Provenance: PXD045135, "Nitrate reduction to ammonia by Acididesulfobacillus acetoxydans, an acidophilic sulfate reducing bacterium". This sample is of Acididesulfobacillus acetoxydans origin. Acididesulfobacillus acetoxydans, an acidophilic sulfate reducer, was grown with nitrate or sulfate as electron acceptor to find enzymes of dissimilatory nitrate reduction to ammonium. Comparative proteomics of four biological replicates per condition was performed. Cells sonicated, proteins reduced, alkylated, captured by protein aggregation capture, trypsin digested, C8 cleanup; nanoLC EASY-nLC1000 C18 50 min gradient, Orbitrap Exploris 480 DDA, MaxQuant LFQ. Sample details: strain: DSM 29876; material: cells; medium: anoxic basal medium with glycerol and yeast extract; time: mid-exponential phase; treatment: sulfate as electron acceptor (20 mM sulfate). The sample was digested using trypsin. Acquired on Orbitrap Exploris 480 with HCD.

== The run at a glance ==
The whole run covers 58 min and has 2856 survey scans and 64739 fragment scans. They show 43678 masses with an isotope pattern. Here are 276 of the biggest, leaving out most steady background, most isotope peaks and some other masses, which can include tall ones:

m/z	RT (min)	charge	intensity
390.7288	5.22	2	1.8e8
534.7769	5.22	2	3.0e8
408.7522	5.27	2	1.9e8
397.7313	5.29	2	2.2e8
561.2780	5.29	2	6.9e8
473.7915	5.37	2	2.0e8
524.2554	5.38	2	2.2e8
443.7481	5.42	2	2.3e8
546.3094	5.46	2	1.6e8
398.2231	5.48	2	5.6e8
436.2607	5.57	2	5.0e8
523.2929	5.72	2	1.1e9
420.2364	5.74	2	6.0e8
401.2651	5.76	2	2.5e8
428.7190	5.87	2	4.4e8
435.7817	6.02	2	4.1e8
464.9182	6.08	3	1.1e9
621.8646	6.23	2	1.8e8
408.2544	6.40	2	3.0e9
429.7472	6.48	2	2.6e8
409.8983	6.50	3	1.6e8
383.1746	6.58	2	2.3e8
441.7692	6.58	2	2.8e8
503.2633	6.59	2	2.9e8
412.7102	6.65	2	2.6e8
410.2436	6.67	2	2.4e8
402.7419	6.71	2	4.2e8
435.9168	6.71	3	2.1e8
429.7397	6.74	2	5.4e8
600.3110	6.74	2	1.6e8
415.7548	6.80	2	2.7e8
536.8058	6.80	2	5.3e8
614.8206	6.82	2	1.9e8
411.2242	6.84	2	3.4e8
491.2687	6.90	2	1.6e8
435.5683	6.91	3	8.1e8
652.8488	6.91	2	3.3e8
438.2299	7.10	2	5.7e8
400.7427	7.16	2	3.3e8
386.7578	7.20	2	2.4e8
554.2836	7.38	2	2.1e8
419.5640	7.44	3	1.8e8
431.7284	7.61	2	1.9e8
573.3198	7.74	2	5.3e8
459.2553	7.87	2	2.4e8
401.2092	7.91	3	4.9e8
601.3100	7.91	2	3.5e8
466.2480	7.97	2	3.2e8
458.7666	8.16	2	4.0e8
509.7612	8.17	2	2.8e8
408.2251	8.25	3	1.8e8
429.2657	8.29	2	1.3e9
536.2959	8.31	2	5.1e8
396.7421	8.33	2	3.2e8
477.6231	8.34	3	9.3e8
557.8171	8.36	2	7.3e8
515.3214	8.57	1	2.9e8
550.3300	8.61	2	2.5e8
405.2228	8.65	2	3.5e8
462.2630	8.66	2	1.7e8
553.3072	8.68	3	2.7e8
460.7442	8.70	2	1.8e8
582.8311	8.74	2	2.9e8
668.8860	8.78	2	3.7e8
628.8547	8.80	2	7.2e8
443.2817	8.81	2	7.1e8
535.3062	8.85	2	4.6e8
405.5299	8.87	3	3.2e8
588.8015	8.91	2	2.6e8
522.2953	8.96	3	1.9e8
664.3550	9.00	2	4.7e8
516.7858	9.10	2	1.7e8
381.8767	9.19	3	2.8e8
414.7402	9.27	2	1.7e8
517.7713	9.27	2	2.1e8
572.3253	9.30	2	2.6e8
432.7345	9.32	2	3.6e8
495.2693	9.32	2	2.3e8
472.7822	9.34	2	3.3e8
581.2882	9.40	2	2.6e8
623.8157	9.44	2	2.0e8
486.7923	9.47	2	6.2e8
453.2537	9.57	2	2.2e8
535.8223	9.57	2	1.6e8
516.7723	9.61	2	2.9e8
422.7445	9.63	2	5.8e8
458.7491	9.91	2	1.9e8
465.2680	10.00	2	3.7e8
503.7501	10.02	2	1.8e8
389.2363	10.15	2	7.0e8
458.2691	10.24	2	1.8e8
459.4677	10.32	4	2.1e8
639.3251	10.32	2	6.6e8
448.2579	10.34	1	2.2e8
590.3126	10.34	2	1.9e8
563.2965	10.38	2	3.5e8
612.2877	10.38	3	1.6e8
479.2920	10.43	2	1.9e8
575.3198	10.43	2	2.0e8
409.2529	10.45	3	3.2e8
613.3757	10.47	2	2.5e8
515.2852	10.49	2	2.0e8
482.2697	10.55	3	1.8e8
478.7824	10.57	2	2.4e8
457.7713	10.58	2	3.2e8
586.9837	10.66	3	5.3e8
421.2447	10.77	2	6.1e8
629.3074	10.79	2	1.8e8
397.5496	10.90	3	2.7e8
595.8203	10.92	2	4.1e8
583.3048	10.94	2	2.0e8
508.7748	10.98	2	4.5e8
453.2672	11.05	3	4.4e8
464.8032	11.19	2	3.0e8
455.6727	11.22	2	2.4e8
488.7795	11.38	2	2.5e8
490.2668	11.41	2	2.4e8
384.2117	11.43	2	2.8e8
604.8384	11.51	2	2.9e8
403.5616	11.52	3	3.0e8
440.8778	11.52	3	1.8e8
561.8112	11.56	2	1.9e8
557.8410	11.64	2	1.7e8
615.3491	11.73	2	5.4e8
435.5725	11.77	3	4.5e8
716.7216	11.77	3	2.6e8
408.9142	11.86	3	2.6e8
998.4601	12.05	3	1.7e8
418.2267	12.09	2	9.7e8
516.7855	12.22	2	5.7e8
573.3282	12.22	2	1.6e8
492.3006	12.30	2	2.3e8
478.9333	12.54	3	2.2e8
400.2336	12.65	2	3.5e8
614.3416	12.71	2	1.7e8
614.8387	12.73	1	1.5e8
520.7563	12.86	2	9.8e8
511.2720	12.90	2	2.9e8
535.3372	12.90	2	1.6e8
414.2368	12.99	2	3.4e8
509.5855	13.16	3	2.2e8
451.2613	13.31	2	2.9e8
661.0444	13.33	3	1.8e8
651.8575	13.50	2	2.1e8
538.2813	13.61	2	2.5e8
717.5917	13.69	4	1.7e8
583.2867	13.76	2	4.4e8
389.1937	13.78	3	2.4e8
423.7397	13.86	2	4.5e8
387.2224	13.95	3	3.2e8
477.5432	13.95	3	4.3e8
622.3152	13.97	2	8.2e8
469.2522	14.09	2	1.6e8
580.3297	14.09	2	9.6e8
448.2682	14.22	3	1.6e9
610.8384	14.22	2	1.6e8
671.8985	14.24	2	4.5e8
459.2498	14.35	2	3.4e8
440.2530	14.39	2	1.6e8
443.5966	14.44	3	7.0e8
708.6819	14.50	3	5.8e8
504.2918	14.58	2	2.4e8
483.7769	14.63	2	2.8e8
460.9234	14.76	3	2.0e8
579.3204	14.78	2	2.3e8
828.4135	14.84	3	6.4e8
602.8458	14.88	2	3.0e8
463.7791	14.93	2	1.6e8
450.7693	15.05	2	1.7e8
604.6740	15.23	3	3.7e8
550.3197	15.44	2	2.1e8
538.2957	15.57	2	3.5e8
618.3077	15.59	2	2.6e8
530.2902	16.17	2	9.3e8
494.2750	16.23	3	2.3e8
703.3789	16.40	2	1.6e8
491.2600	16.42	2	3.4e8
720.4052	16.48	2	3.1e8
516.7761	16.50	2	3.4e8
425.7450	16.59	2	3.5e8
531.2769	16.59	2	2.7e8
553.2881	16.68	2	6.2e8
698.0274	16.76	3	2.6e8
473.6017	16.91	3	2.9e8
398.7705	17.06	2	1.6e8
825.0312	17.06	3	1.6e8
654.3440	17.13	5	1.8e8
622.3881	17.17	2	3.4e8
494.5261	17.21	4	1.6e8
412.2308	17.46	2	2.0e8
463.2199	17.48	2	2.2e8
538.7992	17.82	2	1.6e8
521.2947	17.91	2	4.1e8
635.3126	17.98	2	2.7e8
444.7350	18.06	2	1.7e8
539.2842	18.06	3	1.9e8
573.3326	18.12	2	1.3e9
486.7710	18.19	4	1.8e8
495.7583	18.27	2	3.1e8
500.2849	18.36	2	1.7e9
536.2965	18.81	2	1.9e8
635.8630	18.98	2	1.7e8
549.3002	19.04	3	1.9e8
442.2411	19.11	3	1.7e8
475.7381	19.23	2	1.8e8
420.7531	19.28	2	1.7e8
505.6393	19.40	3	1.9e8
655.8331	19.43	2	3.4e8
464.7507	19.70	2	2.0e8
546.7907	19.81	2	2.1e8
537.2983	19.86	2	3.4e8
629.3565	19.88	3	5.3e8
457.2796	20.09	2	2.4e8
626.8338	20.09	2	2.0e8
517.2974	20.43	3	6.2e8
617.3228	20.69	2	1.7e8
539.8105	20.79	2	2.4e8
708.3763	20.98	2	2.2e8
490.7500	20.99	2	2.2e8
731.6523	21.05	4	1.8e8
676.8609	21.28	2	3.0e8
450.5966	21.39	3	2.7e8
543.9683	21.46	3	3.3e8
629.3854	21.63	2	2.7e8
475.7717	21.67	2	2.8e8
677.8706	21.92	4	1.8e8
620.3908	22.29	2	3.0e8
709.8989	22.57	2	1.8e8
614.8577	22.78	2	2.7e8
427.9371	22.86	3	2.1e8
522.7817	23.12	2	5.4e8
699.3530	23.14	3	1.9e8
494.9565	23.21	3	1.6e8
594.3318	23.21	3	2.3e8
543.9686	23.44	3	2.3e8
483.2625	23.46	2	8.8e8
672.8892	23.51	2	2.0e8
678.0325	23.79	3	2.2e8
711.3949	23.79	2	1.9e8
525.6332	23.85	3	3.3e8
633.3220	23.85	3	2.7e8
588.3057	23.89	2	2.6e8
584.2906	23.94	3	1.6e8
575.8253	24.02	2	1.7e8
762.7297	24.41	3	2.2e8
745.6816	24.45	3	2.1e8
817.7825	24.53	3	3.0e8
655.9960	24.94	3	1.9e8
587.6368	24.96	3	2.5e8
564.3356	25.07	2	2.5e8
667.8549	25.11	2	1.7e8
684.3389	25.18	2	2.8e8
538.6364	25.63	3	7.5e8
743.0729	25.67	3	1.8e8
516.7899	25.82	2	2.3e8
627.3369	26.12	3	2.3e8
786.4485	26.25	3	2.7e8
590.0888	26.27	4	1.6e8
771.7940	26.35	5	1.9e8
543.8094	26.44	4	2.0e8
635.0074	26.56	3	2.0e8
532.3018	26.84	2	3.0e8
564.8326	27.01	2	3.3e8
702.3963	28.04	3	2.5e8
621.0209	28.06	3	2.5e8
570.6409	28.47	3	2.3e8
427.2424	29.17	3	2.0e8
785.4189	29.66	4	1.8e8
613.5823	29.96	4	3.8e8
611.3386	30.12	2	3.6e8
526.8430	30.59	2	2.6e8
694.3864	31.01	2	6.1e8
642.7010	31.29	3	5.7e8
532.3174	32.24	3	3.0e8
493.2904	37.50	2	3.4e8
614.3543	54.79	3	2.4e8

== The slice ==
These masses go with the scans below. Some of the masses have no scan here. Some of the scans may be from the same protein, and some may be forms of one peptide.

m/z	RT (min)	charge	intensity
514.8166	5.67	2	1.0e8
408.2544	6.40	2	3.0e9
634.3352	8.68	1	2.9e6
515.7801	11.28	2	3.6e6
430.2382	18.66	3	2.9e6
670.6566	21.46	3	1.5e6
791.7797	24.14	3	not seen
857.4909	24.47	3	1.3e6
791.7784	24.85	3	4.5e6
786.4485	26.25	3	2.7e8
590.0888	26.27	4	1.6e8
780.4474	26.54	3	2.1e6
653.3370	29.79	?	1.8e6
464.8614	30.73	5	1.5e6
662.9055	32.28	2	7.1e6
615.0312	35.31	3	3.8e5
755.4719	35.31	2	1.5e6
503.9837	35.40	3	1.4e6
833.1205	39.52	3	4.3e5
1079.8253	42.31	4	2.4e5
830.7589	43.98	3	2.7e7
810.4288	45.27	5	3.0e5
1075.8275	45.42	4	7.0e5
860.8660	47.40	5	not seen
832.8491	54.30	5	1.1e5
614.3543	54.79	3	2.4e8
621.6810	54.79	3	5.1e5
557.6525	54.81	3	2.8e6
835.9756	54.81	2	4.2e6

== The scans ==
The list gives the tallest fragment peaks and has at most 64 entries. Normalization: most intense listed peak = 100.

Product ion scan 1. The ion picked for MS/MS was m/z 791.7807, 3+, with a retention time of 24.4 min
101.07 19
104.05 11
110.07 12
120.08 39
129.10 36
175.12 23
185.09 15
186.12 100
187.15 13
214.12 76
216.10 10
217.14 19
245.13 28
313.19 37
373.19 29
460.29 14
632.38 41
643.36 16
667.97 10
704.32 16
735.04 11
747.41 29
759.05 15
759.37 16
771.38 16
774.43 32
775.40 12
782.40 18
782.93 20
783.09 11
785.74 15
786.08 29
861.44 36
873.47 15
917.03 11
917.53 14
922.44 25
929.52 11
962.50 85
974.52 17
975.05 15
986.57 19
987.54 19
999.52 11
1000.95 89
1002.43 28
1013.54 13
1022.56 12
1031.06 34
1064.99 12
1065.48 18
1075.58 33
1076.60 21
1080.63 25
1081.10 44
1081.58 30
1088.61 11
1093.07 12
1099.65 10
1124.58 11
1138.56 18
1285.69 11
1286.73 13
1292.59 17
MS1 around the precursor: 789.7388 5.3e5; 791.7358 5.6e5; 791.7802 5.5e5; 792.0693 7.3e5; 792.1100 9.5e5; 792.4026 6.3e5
Assigned peaks: nothing assigned
Likeliest peptide: unknown

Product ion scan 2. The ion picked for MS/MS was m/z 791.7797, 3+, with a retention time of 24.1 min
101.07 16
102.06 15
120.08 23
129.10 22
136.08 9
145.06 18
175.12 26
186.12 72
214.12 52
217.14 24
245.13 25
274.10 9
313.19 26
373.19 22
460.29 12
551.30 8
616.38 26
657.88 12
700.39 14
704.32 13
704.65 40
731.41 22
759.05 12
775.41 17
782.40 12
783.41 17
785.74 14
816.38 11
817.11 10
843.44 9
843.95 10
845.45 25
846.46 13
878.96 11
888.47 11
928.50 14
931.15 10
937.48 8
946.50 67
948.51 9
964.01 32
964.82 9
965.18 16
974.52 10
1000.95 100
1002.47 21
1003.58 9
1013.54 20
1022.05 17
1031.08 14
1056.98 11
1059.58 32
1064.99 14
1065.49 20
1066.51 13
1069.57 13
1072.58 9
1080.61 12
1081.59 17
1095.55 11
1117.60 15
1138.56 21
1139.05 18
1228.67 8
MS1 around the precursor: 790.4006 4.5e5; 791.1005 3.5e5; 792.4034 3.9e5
Assigned peaks: y(1) +R (175.12); y(4) +TIA (460.29); y(6) +GV (616.38); y(7) +D (731.41); y(8) +N (845.45); y(9) +T (946.50); y(10) +I (1059.58); y(19)^2 (1031.08); y(20)^2 +V (1080.61); b(2) +NV (214.12); b(3) +V (313.19); b(12)^2 (657.88); y(9)-H2O (928.50); b(18)-H2O^2 (948.51); a(2) (186.12); immonium F (120.08)
Likeliest peptide: NVVLDKKFGSP(+15.99)LITNDGVTIAR
Reliability: 35%
Alternatives: other (65%)
Source protein: Chaperonin GroEL (groEL, A0A8S0XW11), if the peptide is right

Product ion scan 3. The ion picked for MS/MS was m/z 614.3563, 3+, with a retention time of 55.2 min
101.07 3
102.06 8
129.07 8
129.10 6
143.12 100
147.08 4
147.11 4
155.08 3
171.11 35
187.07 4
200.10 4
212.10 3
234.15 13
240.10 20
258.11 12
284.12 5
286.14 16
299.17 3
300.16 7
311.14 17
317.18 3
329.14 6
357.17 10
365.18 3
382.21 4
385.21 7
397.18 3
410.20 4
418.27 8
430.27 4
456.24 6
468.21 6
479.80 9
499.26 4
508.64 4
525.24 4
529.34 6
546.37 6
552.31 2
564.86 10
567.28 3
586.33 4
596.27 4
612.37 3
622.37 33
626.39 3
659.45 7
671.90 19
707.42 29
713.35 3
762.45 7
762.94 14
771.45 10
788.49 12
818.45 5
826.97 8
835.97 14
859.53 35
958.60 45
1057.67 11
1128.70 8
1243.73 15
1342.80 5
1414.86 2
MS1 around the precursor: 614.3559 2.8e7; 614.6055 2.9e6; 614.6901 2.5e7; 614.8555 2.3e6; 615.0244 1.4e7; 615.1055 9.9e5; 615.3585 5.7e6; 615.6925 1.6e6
Assigned peaks: y(1) +K (147.11); y(2) +S (234.15); y(4) +AI (418.27); y(5) +K (546.37); y(6) +L (659.45); y(7) +E (788.49); y(8) +A (859.53); y(8)^2 (430.27); y(9) +V (958.60); y(9)^2 (479.80); y(10) +V (1057.67); y(10)^2 (529.34); y(11) +A (1128.70); y(11)^2 (564.86); y(12) +D (1243.73); y(12)^2 (622.37); y(13) +V (1342.80); y(13)^2 (671.90); y(14)^2 +A (707.42); y(15)^2 +Q (771.45); y(16)^2 +E (835.97); b(2) +GI (171.11); b(3) +E (300.16); b(5) +QA (499.26); b(7) +VD (713.35); y(1)-H2O (129.10); y(15)-H2O^2 (762.45); y(15)-NH3^2 (762.94); y(16)-H2O^2 (826.97); b(4)-H2O (410.20); a(2) (143.12); DA internal (187.07); QA internal (200.10); EQ-H2O internal (240.10); EQ internal (258.11); AVD internal (286.14); QAV internal (299.17); EQA-H2O internal (311.14); EQA internal (329.14); VDAV internal (385.21); immonium Q (101.07); immonium E (102.06)
Likeliest peptide: GIEQAVDAVVAELKAISK
Reliability: 99%
Alternatives: n/a
Source protein: Chaperonin GroEL (groEL, A0A8S0XW11)

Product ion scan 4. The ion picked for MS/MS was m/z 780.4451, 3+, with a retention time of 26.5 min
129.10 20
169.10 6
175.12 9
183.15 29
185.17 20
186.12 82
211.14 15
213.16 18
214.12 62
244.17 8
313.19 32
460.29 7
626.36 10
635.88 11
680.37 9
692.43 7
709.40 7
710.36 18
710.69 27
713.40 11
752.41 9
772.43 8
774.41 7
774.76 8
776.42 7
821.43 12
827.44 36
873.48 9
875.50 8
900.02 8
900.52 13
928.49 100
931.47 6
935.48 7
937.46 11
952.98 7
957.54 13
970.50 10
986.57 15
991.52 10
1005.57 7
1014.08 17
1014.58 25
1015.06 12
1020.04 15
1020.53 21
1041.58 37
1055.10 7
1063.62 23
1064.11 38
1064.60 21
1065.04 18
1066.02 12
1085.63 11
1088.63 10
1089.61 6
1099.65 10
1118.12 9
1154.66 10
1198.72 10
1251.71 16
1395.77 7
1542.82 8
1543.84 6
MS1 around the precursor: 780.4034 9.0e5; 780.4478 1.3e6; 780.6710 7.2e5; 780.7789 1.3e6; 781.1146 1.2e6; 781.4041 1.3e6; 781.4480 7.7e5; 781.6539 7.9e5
Assigned peaks: y(1) +R (175.12); y(4) +TIA (460.29); y(7) +D(-18.01)GV (713.40); y(8) +N (827.44); y(9) +T (928.49); y(10) +I (1041.58); y(11) +L (1154.66); y(12) +P (1251.71); y(12)^2 (626.36); y(14) +GS (1395.77); y(15) +F (1542.82); y(17)^2 +KK (900.02); y(18)^2 +D (957.54); y(19)^2 +L (1014.08); y(20)^2 +V (1063.62); b(2) +NV (214.12); b(3) +V (313.19); b(10) (1088.63); y(19)-NH3^2 (1005.57); y(20)-NH3^2 (1055.10); a(2) (186.12); p-NH3^3 (774.76); PL-CO internal (183.15); VL-CO internal (185.17); PL internal (211.14); VL internal (213.16); y(17)^2 isotope (900.52); y(19)^2 isotope (1014.58); y(20)^2 isotope (1064.11)
Likeliest peptide: NVVLDKKFGSPLITND(-18.01)GVTIAR
Reliability: 80%
Alternatives: NVVLDKKFGSPLITNDGVT(-18.01)IAR (10%); other (10%)
The doubt is over which residue is modified.
Source protein: Chaperonin GroEL (groEL, A0A8S0XW11)

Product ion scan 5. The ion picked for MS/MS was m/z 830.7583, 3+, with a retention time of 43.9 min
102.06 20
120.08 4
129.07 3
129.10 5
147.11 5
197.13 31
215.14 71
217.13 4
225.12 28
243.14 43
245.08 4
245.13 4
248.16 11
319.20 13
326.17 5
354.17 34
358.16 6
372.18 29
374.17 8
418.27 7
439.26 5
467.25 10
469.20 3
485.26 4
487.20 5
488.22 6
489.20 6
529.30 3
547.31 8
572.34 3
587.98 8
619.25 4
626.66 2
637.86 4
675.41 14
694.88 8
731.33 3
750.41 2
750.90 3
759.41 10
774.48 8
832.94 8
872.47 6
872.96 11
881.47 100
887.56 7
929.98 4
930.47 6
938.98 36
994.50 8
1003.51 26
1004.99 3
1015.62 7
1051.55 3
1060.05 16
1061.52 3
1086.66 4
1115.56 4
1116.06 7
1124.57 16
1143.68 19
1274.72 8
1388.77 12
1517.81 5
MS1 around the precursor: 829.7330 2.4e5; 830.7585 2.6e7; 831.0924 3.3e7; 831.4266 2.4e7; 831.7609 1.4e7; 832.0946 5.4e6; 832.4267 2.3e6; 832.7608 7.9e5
Assigned peaks: y(1) +K (147.11); y(2) +T (248.16); y(3) +A (319.20); y(4) +V (418.27); y(5) +E (547.31); y(6) +K (675.41); y(7) +V (774.48); y(8) +L (887.56); y(9) +Q (1015.62); y(10) +A (1086.66); y(11) +G (1143.68); y(11)^2 (572.34); y(12) +M (1274.72); y(12)^2 (637.86); y(13) +N (1388.77); y(13)^2 (694.88); y(14) +E (1517.81); y(14)^2 (759.41); y(15)^2 +F (832.94); y(16)^2 +P (881.47); y(17)^2 +D (938.98); y(18)^2 +E (1003.51); y(19)^2 +L (1060.05); y(20)^2 +E (1124.57); b(2) +EI (243.14); b(3) +E (372.18); b(4) +L (485.26); y(1)-H2O (129.10); y(5)-H2O (529.30); y(14)-H2O^2 (750.41); y(14)-NH3^2 (750.90); y(16)-H2O^2 (872.47); y(16)-NH3^2 (872.96); y(17)-H2O^2 (929.98); y(17)-NH3^2 (930.47); y(18)-H2O^2 (994.50); y(20)-H2O^2 (1115.56); y(20)-NH3^2 (1116.06); b(2)-H2O (225.12); b(3)-H2O (354.17); b(4)-H2O (467.25); a(1) (102.06); a(2) (215.14); GA internal (129.07); PF-CO internal (217.13); ED internal (245.08); PF internal (245.13); LED internal (358.16); PFE internal (374.17); ELED internal (487.20); PFEN internal (488.22); EDPF internal (489.20); PFENM internal (619.25); immonium F (120.08)
Likeliest peptide: EIELEDPFENMGAQLVKEVATK
Reliability: 99%
Alternatives: n/a
Source protein: Chaperonin GroEL (groEL, A0A8S0XW11)

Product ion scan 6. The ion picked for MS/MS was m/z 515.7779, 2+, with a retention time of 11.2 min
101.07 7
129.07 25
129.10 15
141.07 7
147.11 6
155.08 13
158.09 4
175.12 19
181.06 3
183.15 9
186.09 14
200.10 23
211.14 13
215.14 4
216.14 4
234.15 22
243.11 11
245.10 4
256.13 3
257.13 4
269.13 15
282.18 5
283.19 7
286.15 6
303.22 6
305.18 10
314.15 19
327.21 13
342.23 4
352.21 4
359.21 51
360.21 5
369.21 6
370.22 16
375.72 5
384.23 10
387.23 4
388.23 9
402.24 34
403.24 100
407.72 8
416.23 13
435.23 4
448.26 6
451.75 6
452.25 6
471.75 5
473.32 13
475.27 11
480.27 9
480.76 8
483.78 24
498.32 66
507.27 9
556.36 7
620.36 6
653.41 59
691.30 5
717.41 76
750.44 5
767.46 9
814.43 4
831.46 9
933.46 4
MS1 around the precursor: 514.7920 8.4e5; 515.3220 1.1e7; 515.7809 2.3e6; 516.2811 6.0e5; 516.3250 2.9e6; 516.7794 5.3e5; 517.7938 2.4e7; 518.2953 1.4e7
Assigned peaks: y(1) +R (175.12); y(2) +K (303.22); y(4) +GI (473.32); y(5) +M(+15.99) (620.36); y(6) +P (717.41); y(6)^2 (359.21); y(7) +N (831.46); y(7)^2 (416.23); y(8)^2 +A (451.75); b(2) +AG (129.07); b(3) +A (200.10); b(4) +N (314.15); y(1)-NH3 (158.09); y(5)-CH4SO (556.36); y(6)-CH4SO (653.41); y(6)-CH4SO^2 (327.21); y(7)-CH4SO (767.46); y(7)-NH3 (814.43); y(7)-CH4SO^2 (384.23); y(7)-NH3^2 (407.72); y(9)-NH3^2 (471.75); a(2) (101.07); a(4) (286.15); p-CH4SO^2 (483.78); p-NH3^2 (507.27); GAN internal (243.11); y(8)^2 isotope (452.25)
Likeliest peptide: AGANPM(+15.99)GIKR
Reliability: 99%
Alternatives: n/a
Source protein: Chaperonin GroEL (groEL, A0A8S0XW11)

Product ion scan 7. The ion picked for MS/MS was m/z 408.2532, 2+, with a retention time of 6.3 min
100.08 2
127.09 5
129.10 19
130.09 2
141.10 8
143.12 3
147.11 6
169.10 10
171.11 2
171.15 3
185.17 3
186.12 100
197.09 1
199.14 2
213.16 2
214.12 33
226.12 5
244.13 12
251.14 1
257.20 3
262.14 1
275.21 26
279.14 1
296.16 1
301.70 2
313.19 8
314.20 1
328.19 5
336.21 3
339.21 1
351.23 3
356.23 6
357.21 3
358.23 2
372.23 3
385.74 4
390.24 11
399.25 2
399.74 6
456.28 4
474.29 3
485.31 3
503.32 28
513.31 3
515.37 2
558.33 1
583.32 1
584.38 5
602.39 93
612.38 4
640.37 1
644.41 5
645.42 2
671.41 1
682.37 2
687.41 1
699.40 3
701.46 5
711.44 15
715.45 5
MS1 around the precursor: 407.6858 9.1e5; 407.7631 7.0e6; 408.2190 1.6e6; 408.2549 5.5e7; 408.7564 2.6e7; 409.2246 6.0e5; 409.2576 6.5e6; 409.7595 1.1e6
Assigned peaks: y(1) +K (147.11); y(2) +K (275.21); y(3) +D (390.24); y(4) +L (503.32); y(5) +V (602.39); y(5)^2 (301.70); y(6) +V (701.46); y(6)^2 (351.23); b(2) +NV (214.12); b(3) +V (313.19); y(1)-H2O (129.10); y(1)-NH3 (130.09); y(2)-H2O (257.20); y(3)-H2O (372.23); y(4)-H2O (485.31); y(5)-H2O (584.38); b(2)-NH3 (197.09); b(3)-NH3 (296.16); a(2) (186.12); p-H2O^2 (399.25); p-NH3^2 (399.74); VV-CO internal (171.15); VL-CO internal (185.17); VV internal (199.14); VL internal (213.16); DK internal (244.13); VLD internal (328.19); LDK internal (357.21); VLDK internal (456.28)
Likeliest peptide: NVVLDKK
Reliability: 99%
Alternatives: n/a
Source protein: Chaperonin GroEL (groEL, A0A8S0XW11)

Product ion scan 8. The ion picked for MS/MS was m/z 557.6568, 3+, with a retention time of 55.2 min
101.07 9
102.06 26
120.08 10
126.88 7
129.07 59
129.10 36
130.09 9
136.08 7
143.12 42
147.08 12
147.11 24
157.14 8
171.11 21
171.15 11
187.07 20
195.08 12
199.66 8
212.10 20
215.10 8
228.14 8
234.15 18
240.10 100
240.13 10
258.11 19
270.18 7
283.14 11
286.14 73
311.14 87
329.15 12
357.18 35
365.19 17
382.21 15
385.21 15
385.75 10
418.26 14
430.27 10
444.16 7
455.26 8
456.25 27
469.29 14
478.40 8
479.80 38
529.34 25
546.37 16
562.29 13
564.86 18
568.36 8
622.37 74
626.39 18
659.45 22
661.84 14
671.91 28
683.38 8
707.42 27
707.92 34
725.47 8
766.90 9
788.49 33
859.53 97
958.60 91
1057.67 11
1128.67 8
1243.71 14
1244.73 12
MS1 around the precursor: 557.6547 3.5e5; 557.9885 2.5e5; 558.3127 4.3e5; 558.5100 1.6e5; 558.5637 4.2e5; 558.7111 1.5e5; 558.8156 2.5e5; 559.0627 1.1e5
Against scan 3, this peptide measures about 170.10 Da lighter. The two peak together, so the shorter may have broken off the longer in the ion source. Shared peaks include scan 3's y(9), y(9)^2, y(10), y(10)^2, y(11)^2, y(12)^2, y(13)^2 and y(14)^2.
Assigned peaks: y(1) +K (147.11); y(2) +S (234.15); y(4) +AI (418.26); y(5) +K (546.37); y(6) +L (659.45); y(7) +E (788.49); y(8) +A (859.53); y(8)^2 (430.27); y(9) +V (958.60); y(9)^2 (479.80); y(10) +V (1057.67); y(10)^2 (529.34); y(11)^2 +A (564.86); y(12)^2 +D (622.37); y(13)^2 +V (671.91); y(14)^2 +A (707.42); b(2) +EQ (258.11); b(3) +A (329.15); y(1)-H2O (129.10); y(1)-NH3 (130.09); b(2)-H2O (240.10); b(3)-H2O (311.14); a(1) (102.06); AV-CO internal (143.12); AV internal (171.11); DA internal (187.07); VD internal (215.10); AVV internal (270.18); AVD internal (286.14); AVDA internal (357.18); VDAV internal (385.21); immonium Q (101.07); y(14)^2 isotope (707.92)
Likeliest peptide: EQAVDAVVAELKAISK
Reliability: 90%
Alternatives: n/a
Source protein: Chaperonin GroEL (groEL, A0A8S0XW11)

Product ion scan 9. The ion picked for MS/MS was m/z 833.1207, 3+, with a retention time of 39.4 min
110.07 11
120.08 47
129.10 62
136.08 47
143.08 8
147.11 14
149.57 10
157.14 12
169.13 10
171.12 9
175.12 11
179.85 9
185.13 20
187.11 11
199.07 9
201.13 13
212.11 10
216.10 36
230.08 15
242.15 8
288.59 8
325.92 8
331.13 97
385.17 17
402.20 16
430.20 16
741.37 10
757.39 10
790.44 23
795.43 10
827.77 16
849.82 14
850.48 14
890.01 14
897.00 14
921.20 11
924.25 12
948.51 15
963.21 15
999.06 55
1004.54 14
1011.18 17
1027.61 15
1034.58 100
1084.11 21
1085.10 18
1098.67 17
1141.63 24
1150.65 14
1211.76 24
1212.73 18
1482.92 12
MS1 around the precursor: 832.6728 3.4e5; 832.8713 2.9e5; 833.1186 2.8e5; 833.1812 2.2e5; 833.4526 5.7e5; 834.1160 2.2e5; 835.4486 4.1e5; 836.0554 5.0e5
Assigned peaks: y(1) +K (147.11); y(10) (1098.67); y(11) +L (1211.76); y(14) +ATV (1482.92); y(20)^2 (999.06); y(21)^2 +A (1034.58); y(22)^2 +V (1084.11); y(23)^2 +D (1141.63); b(2) +TN (216.10); b(3) +D (331.13); b(4) +V (430.20); y(1)-H2O (129.10); b(2)-NH3 (199.07); a(4) (402.20); LA-CO internal (157.14); VA internal (171.12); LA internal (185.13); TV internal (201.13); ND internal (230.08)
Likeliest peptide: TNDVAGDGT(-18.01)TTATVLAQAIIREGLK
Reliability: 10%
Alternatives: TNDVAGDGTTT(-18.01)ATVLAQAIIREGLK (10%); TNDVAGDGTT(-18.01)TATVLAQAIIREGLK (10%); TNDVAGD(-18.01)GTTTATVLAQAIIREGLK (5%); other (65%)
The doubt is over which residue is modified.
Source protein: Chaperonin GroEL (groEL, A0A8S0XW11), if the peptide is right

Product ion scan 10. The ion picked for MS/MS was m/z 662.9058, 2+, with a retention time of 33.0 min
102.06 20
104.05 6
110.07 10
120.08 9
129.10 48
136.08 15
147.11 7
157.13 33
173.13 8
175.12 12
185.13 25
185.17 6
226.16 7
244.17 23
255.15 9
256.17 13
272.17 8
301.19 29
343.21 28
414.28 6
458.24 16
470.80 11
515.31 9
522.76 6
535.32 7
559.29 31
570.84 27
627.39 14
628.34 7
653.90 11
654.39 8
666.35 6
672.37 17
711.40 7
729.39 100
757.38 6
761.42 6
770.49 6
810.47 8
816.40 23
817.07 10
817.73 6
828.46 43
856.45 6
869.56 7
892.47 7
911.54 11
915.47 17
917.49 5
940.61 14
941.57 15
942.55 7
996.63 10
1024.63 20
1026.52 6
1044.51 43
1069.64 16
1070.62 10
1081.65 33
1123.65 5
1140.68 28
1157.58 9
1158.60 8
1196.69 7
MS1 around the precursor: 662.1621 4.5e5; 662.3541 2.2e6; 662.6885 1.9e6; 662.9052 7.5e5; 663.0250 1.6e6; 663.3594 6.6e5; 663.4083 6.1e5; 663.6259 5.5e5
Assigned peaks: y(1) +K (147.11); y(2) +P (244.17); y(3) +G (301.19); y(4) +L (414.28); y(5) +T (515.31); y(7) +RV (770.49); y(8) +V (869.56); y(9) +A (940.61); y(9)^2 (470.80); y(10) +E (1069.64); y(10)^2 (535.32); y(11) +A (1140.68); y(11)^2 (570.84); y(12)^2 +L (627.39); b(2) +AL (185.13); b(3) +A (256.17); b(8) (810.47); b(9) +T (911.54); b(10) +L (1024.63); b(11) +G (1081.65); y(1)-H2O (129.10); y(2)-H2O (226.16); y(11)-NH3 (1123.65); a(2) (157.13); a(10) (996.63); p-H2O^2 (653.90); p-NH3^2 (654.39); immonium E (102.06)
Likeliest peptide: ALAEAVRVTLGPK
Reliability: 99%
Alternatives: n/a
Source protein: Chaperonin GroEL (groEL, A0A8S0XW11)

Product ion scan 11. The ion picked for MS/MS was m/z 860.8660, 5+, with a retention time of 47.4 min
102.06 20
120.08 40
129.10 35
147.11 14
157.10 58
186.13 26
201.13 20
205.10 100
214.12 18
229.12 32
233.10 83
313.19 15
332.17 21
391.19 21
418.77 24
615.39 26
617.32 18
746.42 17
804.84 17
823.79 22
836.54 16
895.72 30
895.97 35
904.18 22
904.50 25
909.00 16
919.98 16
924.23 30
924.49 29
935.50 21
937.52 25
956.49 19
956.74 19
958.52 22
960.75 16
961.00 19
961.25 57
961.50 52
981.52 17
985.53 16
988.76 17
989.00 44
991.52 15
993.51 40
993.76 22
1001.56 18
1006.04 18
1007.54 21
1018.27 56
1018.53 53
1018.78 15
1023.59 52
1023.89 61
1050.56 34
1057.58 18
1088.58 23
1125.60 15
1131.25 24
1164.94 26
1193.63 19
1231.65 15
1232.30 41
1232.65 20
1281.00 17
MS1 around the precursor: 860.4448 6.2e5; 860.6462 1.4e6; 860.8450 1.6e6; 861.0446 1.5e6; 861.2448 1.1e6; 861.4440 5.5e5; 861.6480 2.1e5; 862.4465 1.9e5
Relative to scan 7, this peptide measures about 3484.80 Da heavier. The peaks in common include that scan's b(2), b(3) and y(1).
Assigned peaks: y(1) +K (147.11); y(6) (615.39); y(7) +M (746.42); y(11)^2 (617.32); b(2) +NV (214.12); b(3) +V (313.19); b(9) (1001.56); b(25)^3 (904.18); y(1)-H2O (129.10); y(21)-NH3^2 (1193.63); b(19)-NH3^2 (991.52); a(2) (186.13); immonium E (102.06); immonium F (120.08)
Likeliest peptide: NVVLDKKFGSPLITNDGVTIAREIELEDPFENMGAQLVK
Reliability: 60%
Alternatives: other (40%)
Source protein: Chaperonin GroEL (groEL, A0A8S0XW11), if the peptide is right

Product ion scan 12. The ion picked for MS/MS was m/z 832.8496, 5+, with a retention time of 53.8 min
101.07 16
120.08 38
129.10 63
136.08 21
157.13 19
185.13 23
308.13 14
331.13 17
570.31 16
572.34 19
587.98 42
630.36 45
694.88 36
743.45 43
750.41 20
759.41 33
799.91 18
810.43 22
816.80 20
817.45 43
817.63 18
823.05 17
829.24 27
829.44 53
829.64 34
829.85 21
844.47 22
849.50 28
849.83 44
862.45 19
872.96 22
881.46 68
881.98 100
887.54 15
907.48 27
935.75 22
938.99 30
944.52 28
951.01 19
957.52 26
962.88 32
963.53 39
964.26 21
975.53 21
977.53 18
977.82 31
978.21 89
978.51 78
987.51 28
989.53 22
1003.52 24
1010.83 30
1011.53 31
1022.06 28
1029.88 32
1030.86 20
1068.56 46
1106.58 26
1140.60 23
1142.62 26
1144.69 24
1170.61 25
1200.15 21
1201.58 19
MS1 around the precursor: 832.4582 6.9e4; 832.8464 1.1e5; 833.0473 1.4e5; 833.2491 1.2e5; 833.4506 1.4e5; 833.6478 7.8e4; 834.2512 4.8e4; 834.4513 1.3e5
Compared with scan 5, this peptide measures about 1669.96 Da heavier. The peaks in common include that scan's y(11)^2, y(13)^2, y(14)^2, y(16)^2, y(17)^2 and y(18)^2.
Assigned peaks: y(11)^2 (572.34); y(13)^2 +NM (694.88); y(14)^2 +E (759.41); y(16)^2 +PF (881.46); y(16)^3 (587.98); y(17)^2 +D (938.99); y(18)^2 +E (1003.52); y(28)^3 (1029.88); b(6) (630.36); b(7) +I (743.45); b(21)^2 (1142.62); b(22)^2 +D (1200.15); y(1)-H2O (129.10); y(14)-H2O^2 (750.41); y(16)-NH3^2 (872.96); p-H2O^5 (829.24); p-NH3^5 (829.44); TND internal (331.13); immonium Q (101.07); immonium F (120.08)
Likeliest peptide: KFGSPLITNDGVTIAREIELEDPFENMGAQLVKEVATK
Reliability: 60%
Alternatives: other (40%)
Source protein: Chaperonin GroEL (groEL, A0A8S0XW11), if the peptide is right

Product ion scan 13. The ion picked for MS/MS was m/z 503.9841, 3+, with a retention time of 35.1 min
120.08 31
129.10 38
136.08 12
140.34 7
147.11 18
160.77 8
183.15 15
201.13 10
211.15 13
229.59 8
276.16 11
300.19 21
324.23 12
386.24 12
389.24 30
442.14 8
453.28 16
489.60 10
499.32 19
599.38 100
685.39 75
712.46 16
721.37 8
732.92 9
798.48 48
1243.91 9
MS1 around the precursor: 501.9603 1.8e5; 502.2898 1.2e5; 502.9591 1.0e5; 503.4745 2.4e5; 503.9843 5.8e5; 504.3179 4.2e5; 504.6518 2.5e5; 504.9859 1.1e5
Assigned peaks: y(1) +K (147.11); y(2) +E (276.16); y(3) +L (389.24); y(5) +PI (599.38); y(5)^2 (300.19); y(6) +L (712.46); b(4) (386.24); b(5) +I (499.32); b(7) +AD (685.39); b(8) +I (798.48); y(1)-H2O (129.10); b(2)-NH3 (211.15); ILP internal (324.23); PILE internal (453.28)
Likeliest peptide: KVSAIADILPILEK
Reliability: 99%
Alternatives: n/a
Source protein: Chaperonin GroEL (groEL, A0A8S0XW11)

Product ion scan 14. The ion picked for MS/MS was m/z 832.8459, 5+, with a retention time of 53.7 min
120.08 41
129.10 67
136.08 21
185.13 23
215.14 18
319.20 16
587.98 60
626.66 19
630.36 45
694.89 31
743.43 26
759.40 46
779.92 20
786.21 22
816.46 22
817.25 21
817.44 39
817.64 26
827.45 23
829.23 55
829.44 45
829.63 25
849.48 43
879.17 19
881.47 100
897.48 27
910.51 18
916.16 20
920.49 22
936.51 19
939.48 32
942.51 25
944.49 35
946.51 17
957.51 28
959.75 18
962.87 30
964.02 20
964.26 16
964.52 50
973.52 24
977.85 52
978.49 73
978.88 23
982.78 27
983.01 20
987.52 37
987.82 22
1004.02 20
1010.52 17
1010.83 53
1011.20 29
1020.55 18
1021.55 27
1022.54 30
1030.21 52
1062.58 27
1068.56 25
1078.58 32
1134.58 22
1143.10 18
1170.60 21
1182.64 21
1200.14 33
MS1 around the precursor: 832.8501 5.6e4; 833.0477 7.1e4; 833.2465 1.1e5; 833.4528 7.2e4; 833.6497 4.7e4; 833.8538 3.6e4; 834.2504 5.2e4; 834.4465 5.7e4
Against scan 5, this peptide measures about 1669.94 Da heavier. Recurring here: scan 5's y(3), y(13)^2, y(14)^2 and y(16)^2.
Assigned peaks: y(3) +ATK (319.20); y(13)^2 (694.89); y(14)^2 +E (759.40); y(16)^2 +PF (881.47); y(16)^3 (587.98); y(26)^3 (977.85); b(6) (630.36); b(19)^2 (1021.55); b(22)^2 +LED (1200.14); y(1)-H2O (129.10); b(16)-NH3^2 (827.45); p-H2O^5 (829.23); p-NH3^5 (829.44); immonium F (120.08); p-NH3^5 isotope (829.63)
Likeliest peptide: KFGSPLITNDGVTIAREIELEDPFENMGAQLVKEVATK
Reliability: 60%
Alternatives: other (40%)
Source protein: Chaperonin GroEL (groEL, A0A8S0XW11), if the peptide is right

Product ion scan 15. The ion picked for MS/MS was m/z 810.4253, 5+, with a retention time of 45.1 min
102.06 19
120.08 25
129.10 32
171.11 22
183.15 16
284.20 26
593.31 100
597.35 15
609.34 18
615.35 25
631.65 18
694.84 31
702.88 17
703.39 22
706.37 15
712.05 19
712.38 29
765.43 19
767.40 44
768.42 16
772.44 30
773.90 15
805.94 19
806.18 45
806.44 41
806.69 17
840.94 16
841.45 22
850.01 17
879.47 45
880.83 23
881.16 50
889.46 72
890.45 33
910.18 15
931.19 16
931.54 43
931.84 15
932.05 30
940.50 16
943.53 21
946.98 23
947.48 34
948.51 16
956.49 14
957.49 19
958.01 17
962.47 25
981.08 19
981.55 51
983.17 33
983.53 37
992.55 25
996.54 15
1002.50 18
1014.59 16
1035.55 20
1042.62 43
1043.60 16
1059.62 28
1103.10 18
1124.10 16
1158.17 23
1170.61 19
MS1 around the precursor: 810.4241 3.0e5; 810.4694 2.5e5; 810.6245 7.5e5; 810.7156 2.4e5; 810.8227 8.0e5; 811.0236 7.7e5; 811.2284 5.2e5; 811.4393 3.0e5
Assigned peaks: y(13)^2 (702.88); y(14)^2 +E (767.40); y(15)^2 +F (840.94); y(16)^2 +P (889.46); y(16)^3 (593.31); y(17)^2 +D (946.98); y(17)^3 (631.65); y(26)^3 (983.17); b(6) (615.35); b(10) (1002.50); b(18)^2 (957.49); y(1)-H2O (129.10); b(6)-H2O (597.35); b(18)-H2O^2 (948.51); immonium E (102.06); immonium F (120.08); y(13)^2 isotope (703.39); y(15)^2 isotope (841.45); y(17)^2 isotope (947.48)
Likeliest peptide: FGSPLITNDGVTIAREIELEDPFENM(+15.99)GAQLVKEVATK
Reliability: 90%
Alternatives: n/a
Source protein: Chaperonin GroEL (groEL, A0A8S0XW11)

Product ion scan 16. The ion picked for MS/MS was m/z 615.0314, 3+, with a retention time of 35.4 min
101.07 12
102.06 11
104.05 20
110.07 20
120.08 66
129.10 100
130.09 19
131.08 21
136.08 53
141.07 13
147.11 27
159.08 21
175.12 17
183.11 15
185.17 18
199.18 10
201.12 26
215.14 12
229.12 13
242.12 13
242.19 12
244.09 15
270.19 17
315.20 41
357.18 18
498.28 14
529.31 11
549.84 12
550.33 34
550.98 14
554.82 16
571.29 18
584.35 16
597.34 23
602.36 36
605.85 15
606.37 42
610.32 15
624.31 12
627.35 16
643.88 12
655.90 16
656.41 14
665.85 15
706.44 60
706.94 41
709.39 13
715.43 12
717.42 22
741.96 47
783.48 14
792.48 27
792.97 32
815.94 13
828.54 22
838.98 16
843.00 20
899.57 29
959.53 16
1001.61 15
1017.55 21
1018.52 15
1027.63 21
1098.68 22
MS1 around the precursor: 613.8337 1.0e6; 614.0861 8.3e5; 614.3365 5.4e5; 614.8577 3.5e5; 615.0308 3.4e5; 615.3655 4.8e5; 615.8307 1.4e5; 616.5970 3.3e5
Assigned peaks: y(1) +K (147.11); y(5) (602.36); y(7) +II (828.54); y(8) +A (899.57); y(9) +Q (1027.63); y(10) +A (1098.68); y(10)^2 (549.84); y(11)^2 +L (606.37); y(12)^2 +V (655.90); y(13)^2 +T (706.44); y(14)^2 +A (741.96); y(15)^2 +T (792.48); y(16)^2 +T (843.00); b(2) +GT (159.08); y(1)-H2O (129.10); y(1)-NH3 (130.09); y(2)-H2O (242.19); y(5)-H2O (584.35); y(15)-H2O^2 (783.48); b(2)-H2O (141.07); b(3)-H2O (242.12); a(2) (131.08); immonium Q (101.07); immonium E (102.06); y(15)^2 isotope (792.97)
Likeliest peptide: GTTTATVLAQAIIREGLK
Reliability: 99%
Alternatives: n/a
Source protein: Chaperonin GroEL (groEL, A0A8S0XW11)

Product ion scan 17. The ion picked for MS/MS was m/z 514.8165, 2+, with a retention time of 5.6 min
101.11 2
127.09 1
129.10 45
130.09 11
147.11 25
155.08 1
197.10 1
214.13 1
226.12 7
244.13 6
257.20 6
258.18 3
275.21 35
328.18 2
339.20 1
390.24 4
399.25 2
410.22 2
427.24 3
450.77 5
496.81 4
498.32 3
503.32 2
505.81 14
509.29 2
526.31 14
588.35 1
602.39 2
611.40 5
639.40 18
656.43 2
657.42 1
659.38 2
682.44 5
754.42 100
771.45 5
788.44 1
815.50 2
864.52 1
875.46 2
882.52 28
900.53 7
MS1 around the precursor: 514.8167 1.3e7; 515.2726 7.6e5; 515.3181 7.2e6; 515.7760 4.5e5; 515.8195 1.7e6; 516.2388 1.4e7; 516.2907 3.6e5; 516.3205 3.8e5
Relative to scan 7, this peptide measures about 213.13 Da heavier. Recurring here: that scan's y(1), y(2), y(3), y(4) and y(5). Shifted by that mass: scan 7's b(2) to 427.24 (b(4) here), b(3) to 526.31 (b(5) here).
Assigned peaks: y(1) +K (147.11); y(2) +K (275.21); y(3) +D (390.24); y(4) +L (503.32); y(5) +V (602.39); y(7) +NV (815.50); b(2) +GR (214.13); b(3) +N (328.18); b(4) +V (427.24); b(5) +V (526.31); b(6) +L (639.40); b(7) +D (754.42); b(8) +K (882.52); y(1)-H2O (129.10); y(1)-NH3 (130.09); y(2)-H2O (257.20); y(2)-NH3 (258.18); y(7)-H2O^2 (399.25); b(2)-NH3 (197.10); b(4)-NH3 (410.22); b(5)-NH3 (509.29); b(8)-H2O (864.52); a(5) (498.32); a(6) (611.40); p-H2O^2 (505.81); DK internal (244.13); immonium K (101.11)
Likeliest peptide: GRNVVLDKK
Reliability: 99%
Alternatives: n/a
Source protein: Chaperonin GroEL (groEL, A0A8S0XW11)

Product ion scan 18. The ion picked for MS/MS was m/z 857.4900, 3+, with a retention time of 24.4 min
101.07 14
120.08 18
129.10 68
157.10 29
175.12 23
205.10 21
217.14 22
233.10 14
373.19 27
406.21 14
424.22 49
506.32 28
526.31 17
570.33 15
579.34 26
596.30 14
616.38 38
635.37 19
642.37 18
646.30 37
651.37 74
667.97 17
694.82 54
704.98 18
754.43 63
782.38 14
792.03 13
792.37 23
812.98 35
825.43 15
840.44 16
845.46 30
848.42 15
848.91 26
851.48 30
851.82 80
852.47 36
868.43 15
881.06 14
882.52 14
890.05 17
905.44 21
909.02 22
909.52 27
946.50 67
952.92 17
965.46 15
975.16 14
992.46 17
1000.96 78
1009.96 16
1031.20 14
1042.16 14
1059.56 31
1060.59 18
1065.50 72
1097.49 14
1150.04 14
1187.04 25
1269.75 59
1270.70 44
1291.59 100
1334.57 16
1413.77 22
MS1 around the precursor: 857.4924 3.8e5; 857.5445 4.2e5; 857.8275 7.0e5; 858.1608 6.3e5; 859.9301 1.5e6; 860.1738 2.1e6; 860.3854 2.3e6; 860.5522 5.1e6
Compared with scan 17, the neutral mass is about 1541.83 Da heavier. Shared peaks include scan 17's b(5), b(7) and b(8).
Assigned peaks: y(1) +R (175.12); y(6) (616.38); y(8) +ND (845.46); y(9) +T (946.50); y(12) +PLI (1269.75); y(12)^2 (635.37); y(14) +GS (1413.77); y(17)^2 +KKF (909.02); b(5) (526.31); b(7) +LD (754.43); b(8) +K (882.52); b(10)^2 +KF (579.34); b(12)^2 +GS (651.37); b(15)^2 +PLI (812.98); b(10)-H2O^2 (570.33); b(12)-H2O^2 (642.37); p-H2O^3 (851.48); p-NH3^3 (851.82); immonium F (120.08); y(17)^2 isotope (909.52)
Likeliest peptide: GRNVVLDKKFGSPLITNDGVTIAR
Reliability: 90%
Alternatives: n/a
Source protein: Chaperonin GroEL (groEL, A0A8S0XW11)

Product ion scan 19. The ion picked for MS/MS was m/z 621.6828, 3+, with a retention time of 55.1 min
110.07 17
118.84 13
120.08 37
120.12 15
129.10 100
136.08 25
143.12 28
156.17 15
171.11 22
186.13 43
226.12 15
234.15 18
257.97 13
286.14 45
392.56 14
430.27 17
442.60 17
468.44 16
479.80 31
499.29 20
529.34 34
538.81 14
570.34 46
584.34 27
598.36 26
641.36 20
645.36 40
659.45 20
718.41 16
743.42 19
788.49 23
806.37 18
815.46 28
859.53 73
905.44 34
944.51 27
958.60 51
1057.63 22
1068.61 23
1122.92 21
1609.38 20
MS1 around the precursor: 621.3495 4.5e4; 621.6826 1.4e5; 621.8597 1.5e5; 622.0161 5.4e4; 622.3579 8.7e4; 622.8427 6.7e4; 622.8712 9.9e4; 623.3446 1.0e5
Assigned peaks: y(2) +SK (234.15); y(6) (659.45); y(7) +E (788.49); y(8) +A (859.53); y(8)^2 (430.27); y(9) +V (958.60); y(9)^2 (479.80); y(10)^2 +V (529.34); y(14)^2 (718.41); b(2) +GI (171.11); b(8) (806.37); b(9) +V (905.44); b(16)^2 (815.46); y(1)-H2O (129.10); a(2) (143.12)
Likeliest peptide: GIEQAVDAVVAELKAISK with a sodium ion in place of a proton (+21.982 Da) (unlocalised)
Reliability: 40%
Alternatives: other (60%)
Source protein: Chaperonin GroEL (groEL, A0A8S0XW11), if the peptide is right

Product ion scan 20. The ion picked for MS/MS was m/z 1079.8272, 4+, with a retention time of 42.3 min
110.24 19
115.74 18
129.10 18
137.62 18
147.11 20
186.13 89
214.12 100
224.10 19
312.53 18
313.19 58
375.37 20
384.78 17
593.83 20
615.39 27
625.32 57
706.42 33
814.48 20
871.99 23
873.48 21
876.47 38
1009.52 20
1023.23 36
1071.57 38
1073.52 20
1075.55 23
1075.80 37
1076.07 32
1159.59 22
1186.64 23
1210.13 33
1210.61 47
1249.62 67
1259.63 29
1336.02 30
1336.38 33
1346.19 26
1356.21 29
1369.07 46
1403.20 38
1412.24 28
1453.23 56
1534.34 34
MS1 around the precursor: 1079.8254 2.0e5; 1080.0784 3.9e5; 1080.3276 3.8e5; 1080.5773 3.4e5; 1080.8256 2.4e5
Against scan 7, this peptide measures about 3500.79 Da heavier. Shared peaks include scan 7's b(2), b(3) and y(1).
Assigned peaks: y(1) +K (147.11); y(6) (615.39); y(8) +NM(+15.99) (876.47); y(11) +PFE (1249.62); y(11)^2 (625.32); y(20)^2 (1159.59); y(21)^2 +T (1210.13); y(26)^2 (1453.23); b(2) +NV (214.12); b(3) +V (313.19); b(13)^2 (706.42); b(28)^2 (1534.34); b(28)^3 (1023.23); y(1)-H2O (129.10); a(2) (186.13); p-NH3^4 (1075.55); p-NH3^4 isotope (1075.80)
Likeliest peptide: NVVLDKKFGSPLITNDGVTIAREIELEDPFENM(+15.99)GAQLVK
Reliability: 90%
Alternatives: n/a
Source protein: Chaperonin GroEL (groEL, A0A8S0XW11)

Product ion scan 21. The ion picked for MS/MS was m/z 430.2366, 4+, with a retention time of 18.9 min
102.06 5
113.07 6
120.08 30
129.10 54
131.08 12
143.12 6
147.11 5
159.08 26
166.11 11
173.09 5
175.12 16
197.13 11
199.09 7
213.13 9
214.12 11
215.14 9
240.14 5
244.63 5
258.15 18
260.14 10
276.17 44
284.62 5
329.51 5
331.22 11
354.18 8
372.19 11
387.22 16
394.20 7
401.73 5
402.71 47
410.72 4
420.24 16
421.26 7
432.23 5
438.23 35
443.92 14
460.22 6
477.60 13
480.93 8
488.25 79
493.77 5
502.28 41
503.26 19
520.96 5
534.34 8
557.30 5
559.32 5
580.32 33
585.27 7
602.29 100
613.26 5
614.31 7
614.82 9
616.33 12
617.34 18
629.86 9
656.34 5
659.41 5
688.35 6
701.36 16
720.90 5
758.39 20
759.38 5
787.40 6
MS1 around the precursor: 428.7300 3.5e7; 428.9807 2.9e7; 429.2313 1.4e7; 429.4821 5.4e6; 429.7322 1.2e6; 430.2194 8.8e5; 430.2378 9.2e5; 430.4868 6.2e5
Assigned peaks: y(1) +R (175.12); y(2) +R (331.22); y(2)^2 (166.11); y(6)^2 (354.18); y(7)^2 +P (402.71); y(8)^2 +A (438.23); y(9)^2 +K (502.28); y(11)^2 +GV (580.32); y(11)^3 (387.22); y(12)^2 +V (629.86); y(12)^3 (420.24); y(13)^3 +A (443.92); b(2) +GT (159.08); b(5) +FT(-18.01)A (460.22); y(7)-NH3^2 (394.20); y(9)-NH3^2 (493.77); a(2) (131.08); a(5) (432.23); immonium F (120.08)
Likeliest peptide: GTFT(-18.01)AVGVKAPGFGDRR
Reliability: 80%
Alternatives: other (20%)
Source protein: Chaperonin GroEL (groEL, A0A8S0XW11), if the peptide is right

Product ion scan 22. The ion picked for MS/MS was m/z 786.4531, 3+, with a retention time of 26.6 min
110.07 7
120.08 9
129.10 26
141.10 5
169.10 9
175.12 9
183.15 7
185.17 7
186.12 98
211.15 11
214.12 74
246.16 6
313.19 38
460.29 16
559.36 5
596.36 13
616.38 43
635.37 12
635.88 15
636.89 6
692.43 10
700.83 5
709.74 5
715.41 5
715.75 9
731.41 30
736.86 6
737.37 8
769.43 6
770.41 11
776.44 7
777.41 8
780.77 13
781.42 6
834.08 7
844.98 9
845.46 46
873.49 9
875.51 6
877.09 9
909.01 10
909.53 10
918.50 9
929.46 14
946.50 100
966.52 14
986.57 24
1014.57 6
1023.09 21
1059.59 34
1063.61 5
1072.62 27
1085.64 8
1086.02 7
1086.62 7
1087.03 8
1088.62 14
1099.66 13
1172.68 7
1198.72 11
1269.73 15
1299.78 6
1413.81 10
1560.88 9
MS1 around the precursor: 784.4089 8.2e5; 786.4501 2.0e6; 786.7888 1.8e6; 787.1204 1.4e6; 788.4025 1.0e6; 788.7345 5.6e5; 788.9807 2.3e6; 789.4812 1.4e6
Relative to scan 18, the neutral mass is about 213.11 Da lighter. Recurring here: that scan's y(1), y(6), y(8), y(9), y(12), y(12)^2 and y(17)^2.
Assigned peaks: y(1) +R (175.12); y(2) +A (246.16); y(4) +TI (460.29); y(5) +V (559.36); y(6) +G (616.38); y(7) +D (731.41); y(8) +N (845.46); y(9) +T (946.50); y(10) +I (1059.59); y(11) +L (1172.68); y(12) +P (1269.73); y(12)^2 (635.37); y(16)^2 (844.98); y(17)^2 +K (909.01); y(18)^2 +D (966.52); y(19)^2 +L (1023.09); y(20)^2 +V (1072.62); b(2) +NV (214.12); b(3) +V (313.19); b(10) (1088.62); y(9)-NH3 (929.46); y(19)-NH3^2 (1014.57); y(20)-H2O^2 (1063.61); a(2) (186.12); p-NH3^3 (780.77); PL-CO internal (183.15); PL internal (211.15); immonium F (120.08); y(12)^2 isotope (635.88)
Likeliest peptide: NVVLDKKFGSPLITNDGVTIAR
Reliability: 99%
Alternatives: n/a
Source protein: Chaperonin GroEL (groEL, A0A8S0XW11)

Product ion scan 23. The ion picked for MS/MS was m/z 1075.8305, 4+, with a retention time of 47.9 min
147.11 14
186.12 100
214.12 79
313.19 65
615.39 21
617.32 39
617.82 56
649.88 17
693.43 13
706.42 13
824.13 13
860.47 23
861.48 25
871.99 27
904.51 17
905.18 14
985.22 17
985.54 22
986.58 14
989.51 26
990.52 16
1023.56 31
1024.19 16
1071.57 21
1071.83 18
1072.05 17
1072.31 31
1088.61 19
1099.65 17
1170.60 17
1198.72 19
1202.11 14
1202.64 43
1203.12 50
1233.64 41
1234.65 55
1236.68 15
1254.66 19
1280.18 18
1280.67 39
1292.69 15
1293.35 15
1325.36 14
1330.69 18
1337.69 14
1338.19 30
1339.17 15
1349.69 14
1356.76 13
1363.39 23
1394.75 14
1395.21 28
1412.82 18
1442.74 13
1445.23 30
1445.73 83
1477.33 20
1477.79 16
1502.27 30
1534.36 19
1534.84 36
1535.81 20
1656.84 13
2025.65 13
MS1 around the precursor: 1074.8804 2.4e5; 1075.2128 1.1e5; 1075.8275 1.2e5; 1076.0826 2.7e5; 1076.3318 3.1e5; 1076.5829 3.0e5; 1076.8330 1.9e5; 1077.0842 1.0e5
Relative to scan 20, the neutral mass is about 15.99 Da lighter. The peaks in common include scan 20's b(2), b(3), b(13)^2, y(1) and y(6). Shifted by that mass, divided by the ion's charge: scan 20's y(8) to 860.47, y(11) to 1233.64, y(11)^2 to 617.32, y(21)^2 to 1202.11, y(26)^2 to 1445.23.
Assigned peaks: y(1) +K (147.11); y(6) (615.39); y(8) +NM (860.47); y(9) +E (989.51); y(11) +PF (1233.64); y(11)^2 (617.32); y(21)^2 (1202.11); y(23)^2 +GV (1280.18); y(24)^2 +D (1337.69); y(26)^2 +TN (1445.23); y(29)^3 +PLI (1071.57); b(2) +NV (214.12); b(3) +V (313.19); b(10) (1088.61); b(12)^2 +PL (649.88); b(13)^2 +I (706.42); a(2) (186.12); y(11)^2 isotope (617.82); y(8) isotope (861.48); y(11) isotope (1234.65); y(23)^2 isotope (1280.67); y(24)^2 isotope (1338.19); y(26)^2 isotope (1445.73)
Likeliest peptide: NVVLDKKFGSPLITNDGVTIAREIELEDPFENMGAQLVK
Reliability: 90%
Alternatives: n/a
Source protein: Chaperonin GroEL (groEL, A0A8S0XW11)

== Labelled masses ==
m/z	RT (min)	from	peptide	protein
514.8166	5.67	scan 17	GRNVVLDKK	groEL
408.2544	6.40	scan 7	NVVLDKK	groEL
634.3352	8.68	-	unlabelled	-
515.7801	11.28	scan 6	AGANPM(+15.99)GIKR	groEL
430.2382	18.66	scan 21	GTFT(-18.01)AVGVKAPGFGDRR (uncertain)	groEL, if the peptide is right
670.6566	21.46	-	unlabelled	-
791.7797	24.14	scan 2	NVVLDKKFGSP(+15.99)LITNDGVTIAR (only a guess)	groEL, if the peptide is right
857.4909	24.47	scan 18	GRNVVLDKKFGSPLITNDGVTIAR	groEL
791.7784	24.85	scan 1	unlabelled	-
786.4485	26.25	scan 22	NVVLDKKFGSPLITNDGVTIAR	groEL
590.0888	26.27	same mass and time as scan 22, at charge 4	NVVLDKKFGSPLITNDGVTIAR	groEL
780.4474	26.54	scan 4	NVVLDKKFGSPLITND(-18.01)GVTIAR (site uncertain)	groEL
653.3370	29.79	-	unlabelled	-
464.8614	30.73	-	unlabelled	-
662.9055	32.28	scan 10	ALAEAVRVTLGPK	groEL
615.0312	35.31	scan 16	GTTTATVLAQAIIREGLK	groEL
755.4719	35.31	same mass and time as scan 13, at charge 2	KVSAIADILPILEK	groEL
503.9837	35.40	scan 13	KVSAIADILPILEK	groEL
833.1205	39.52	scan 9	TNDVAGDGT(-18.01)TTATVLAQAIIREGLK (only a guess)	groEL, if the peptide is right
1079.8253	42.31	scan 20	NVVLDKKFGSPLITNDGVTIAREIELEDPFENM(+15.99)GAQLVK	groEL
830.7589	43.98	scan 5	EIELEDPFENMGAQLVKEVATK	groEL
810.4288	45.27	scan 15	FGSPLITNDGVTIAREIELEDPFENM(+15.99)GAQLVKEVATK	groEL
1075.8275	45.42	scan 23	NVVLDKKFGSPLITNDGVTIAREIELEDPFENMGAQLVK	groEL
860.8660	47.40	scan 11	NVVLDKKFGSPLITNDGVTIAREIELEDPFENMGAQLVK (uncertain)	groEL, if the peptide is right
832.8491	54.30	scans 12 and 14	KFGSPLITNDGVTIAREIELEDPFENMGAQLVKEVATK (uncertain)	groEL, if the peptide is right
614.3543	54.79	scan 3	GIEQAVDAVVAELKAISK	groEL
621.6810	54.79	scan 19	GIEQAVDAVVAELKAISK + a sodium ion in place of a proton (+21.982 Da) (site open) (only a guess)	groEL, if the peptide is right
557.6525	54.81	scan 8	EQAVDAVVAELKAISK	groEL
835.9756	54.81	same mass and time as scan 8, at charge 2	EQAVDAVVAELKAISK	groEL

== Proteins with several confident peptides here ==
- Scans 3, 4, 5, 6, 7, 8, 10, 13, 15, 16, 17, 18, 20, 22 and 23: 13 peptides of Chaperonin GroEL (groEL, A0A8S0XW11). These scans cover residues 21-79, 87-104, 108-135 and 224-237 of its 546 residues. Scans 2, 9, 11, 12, 14, 19 and 21 may belong here too.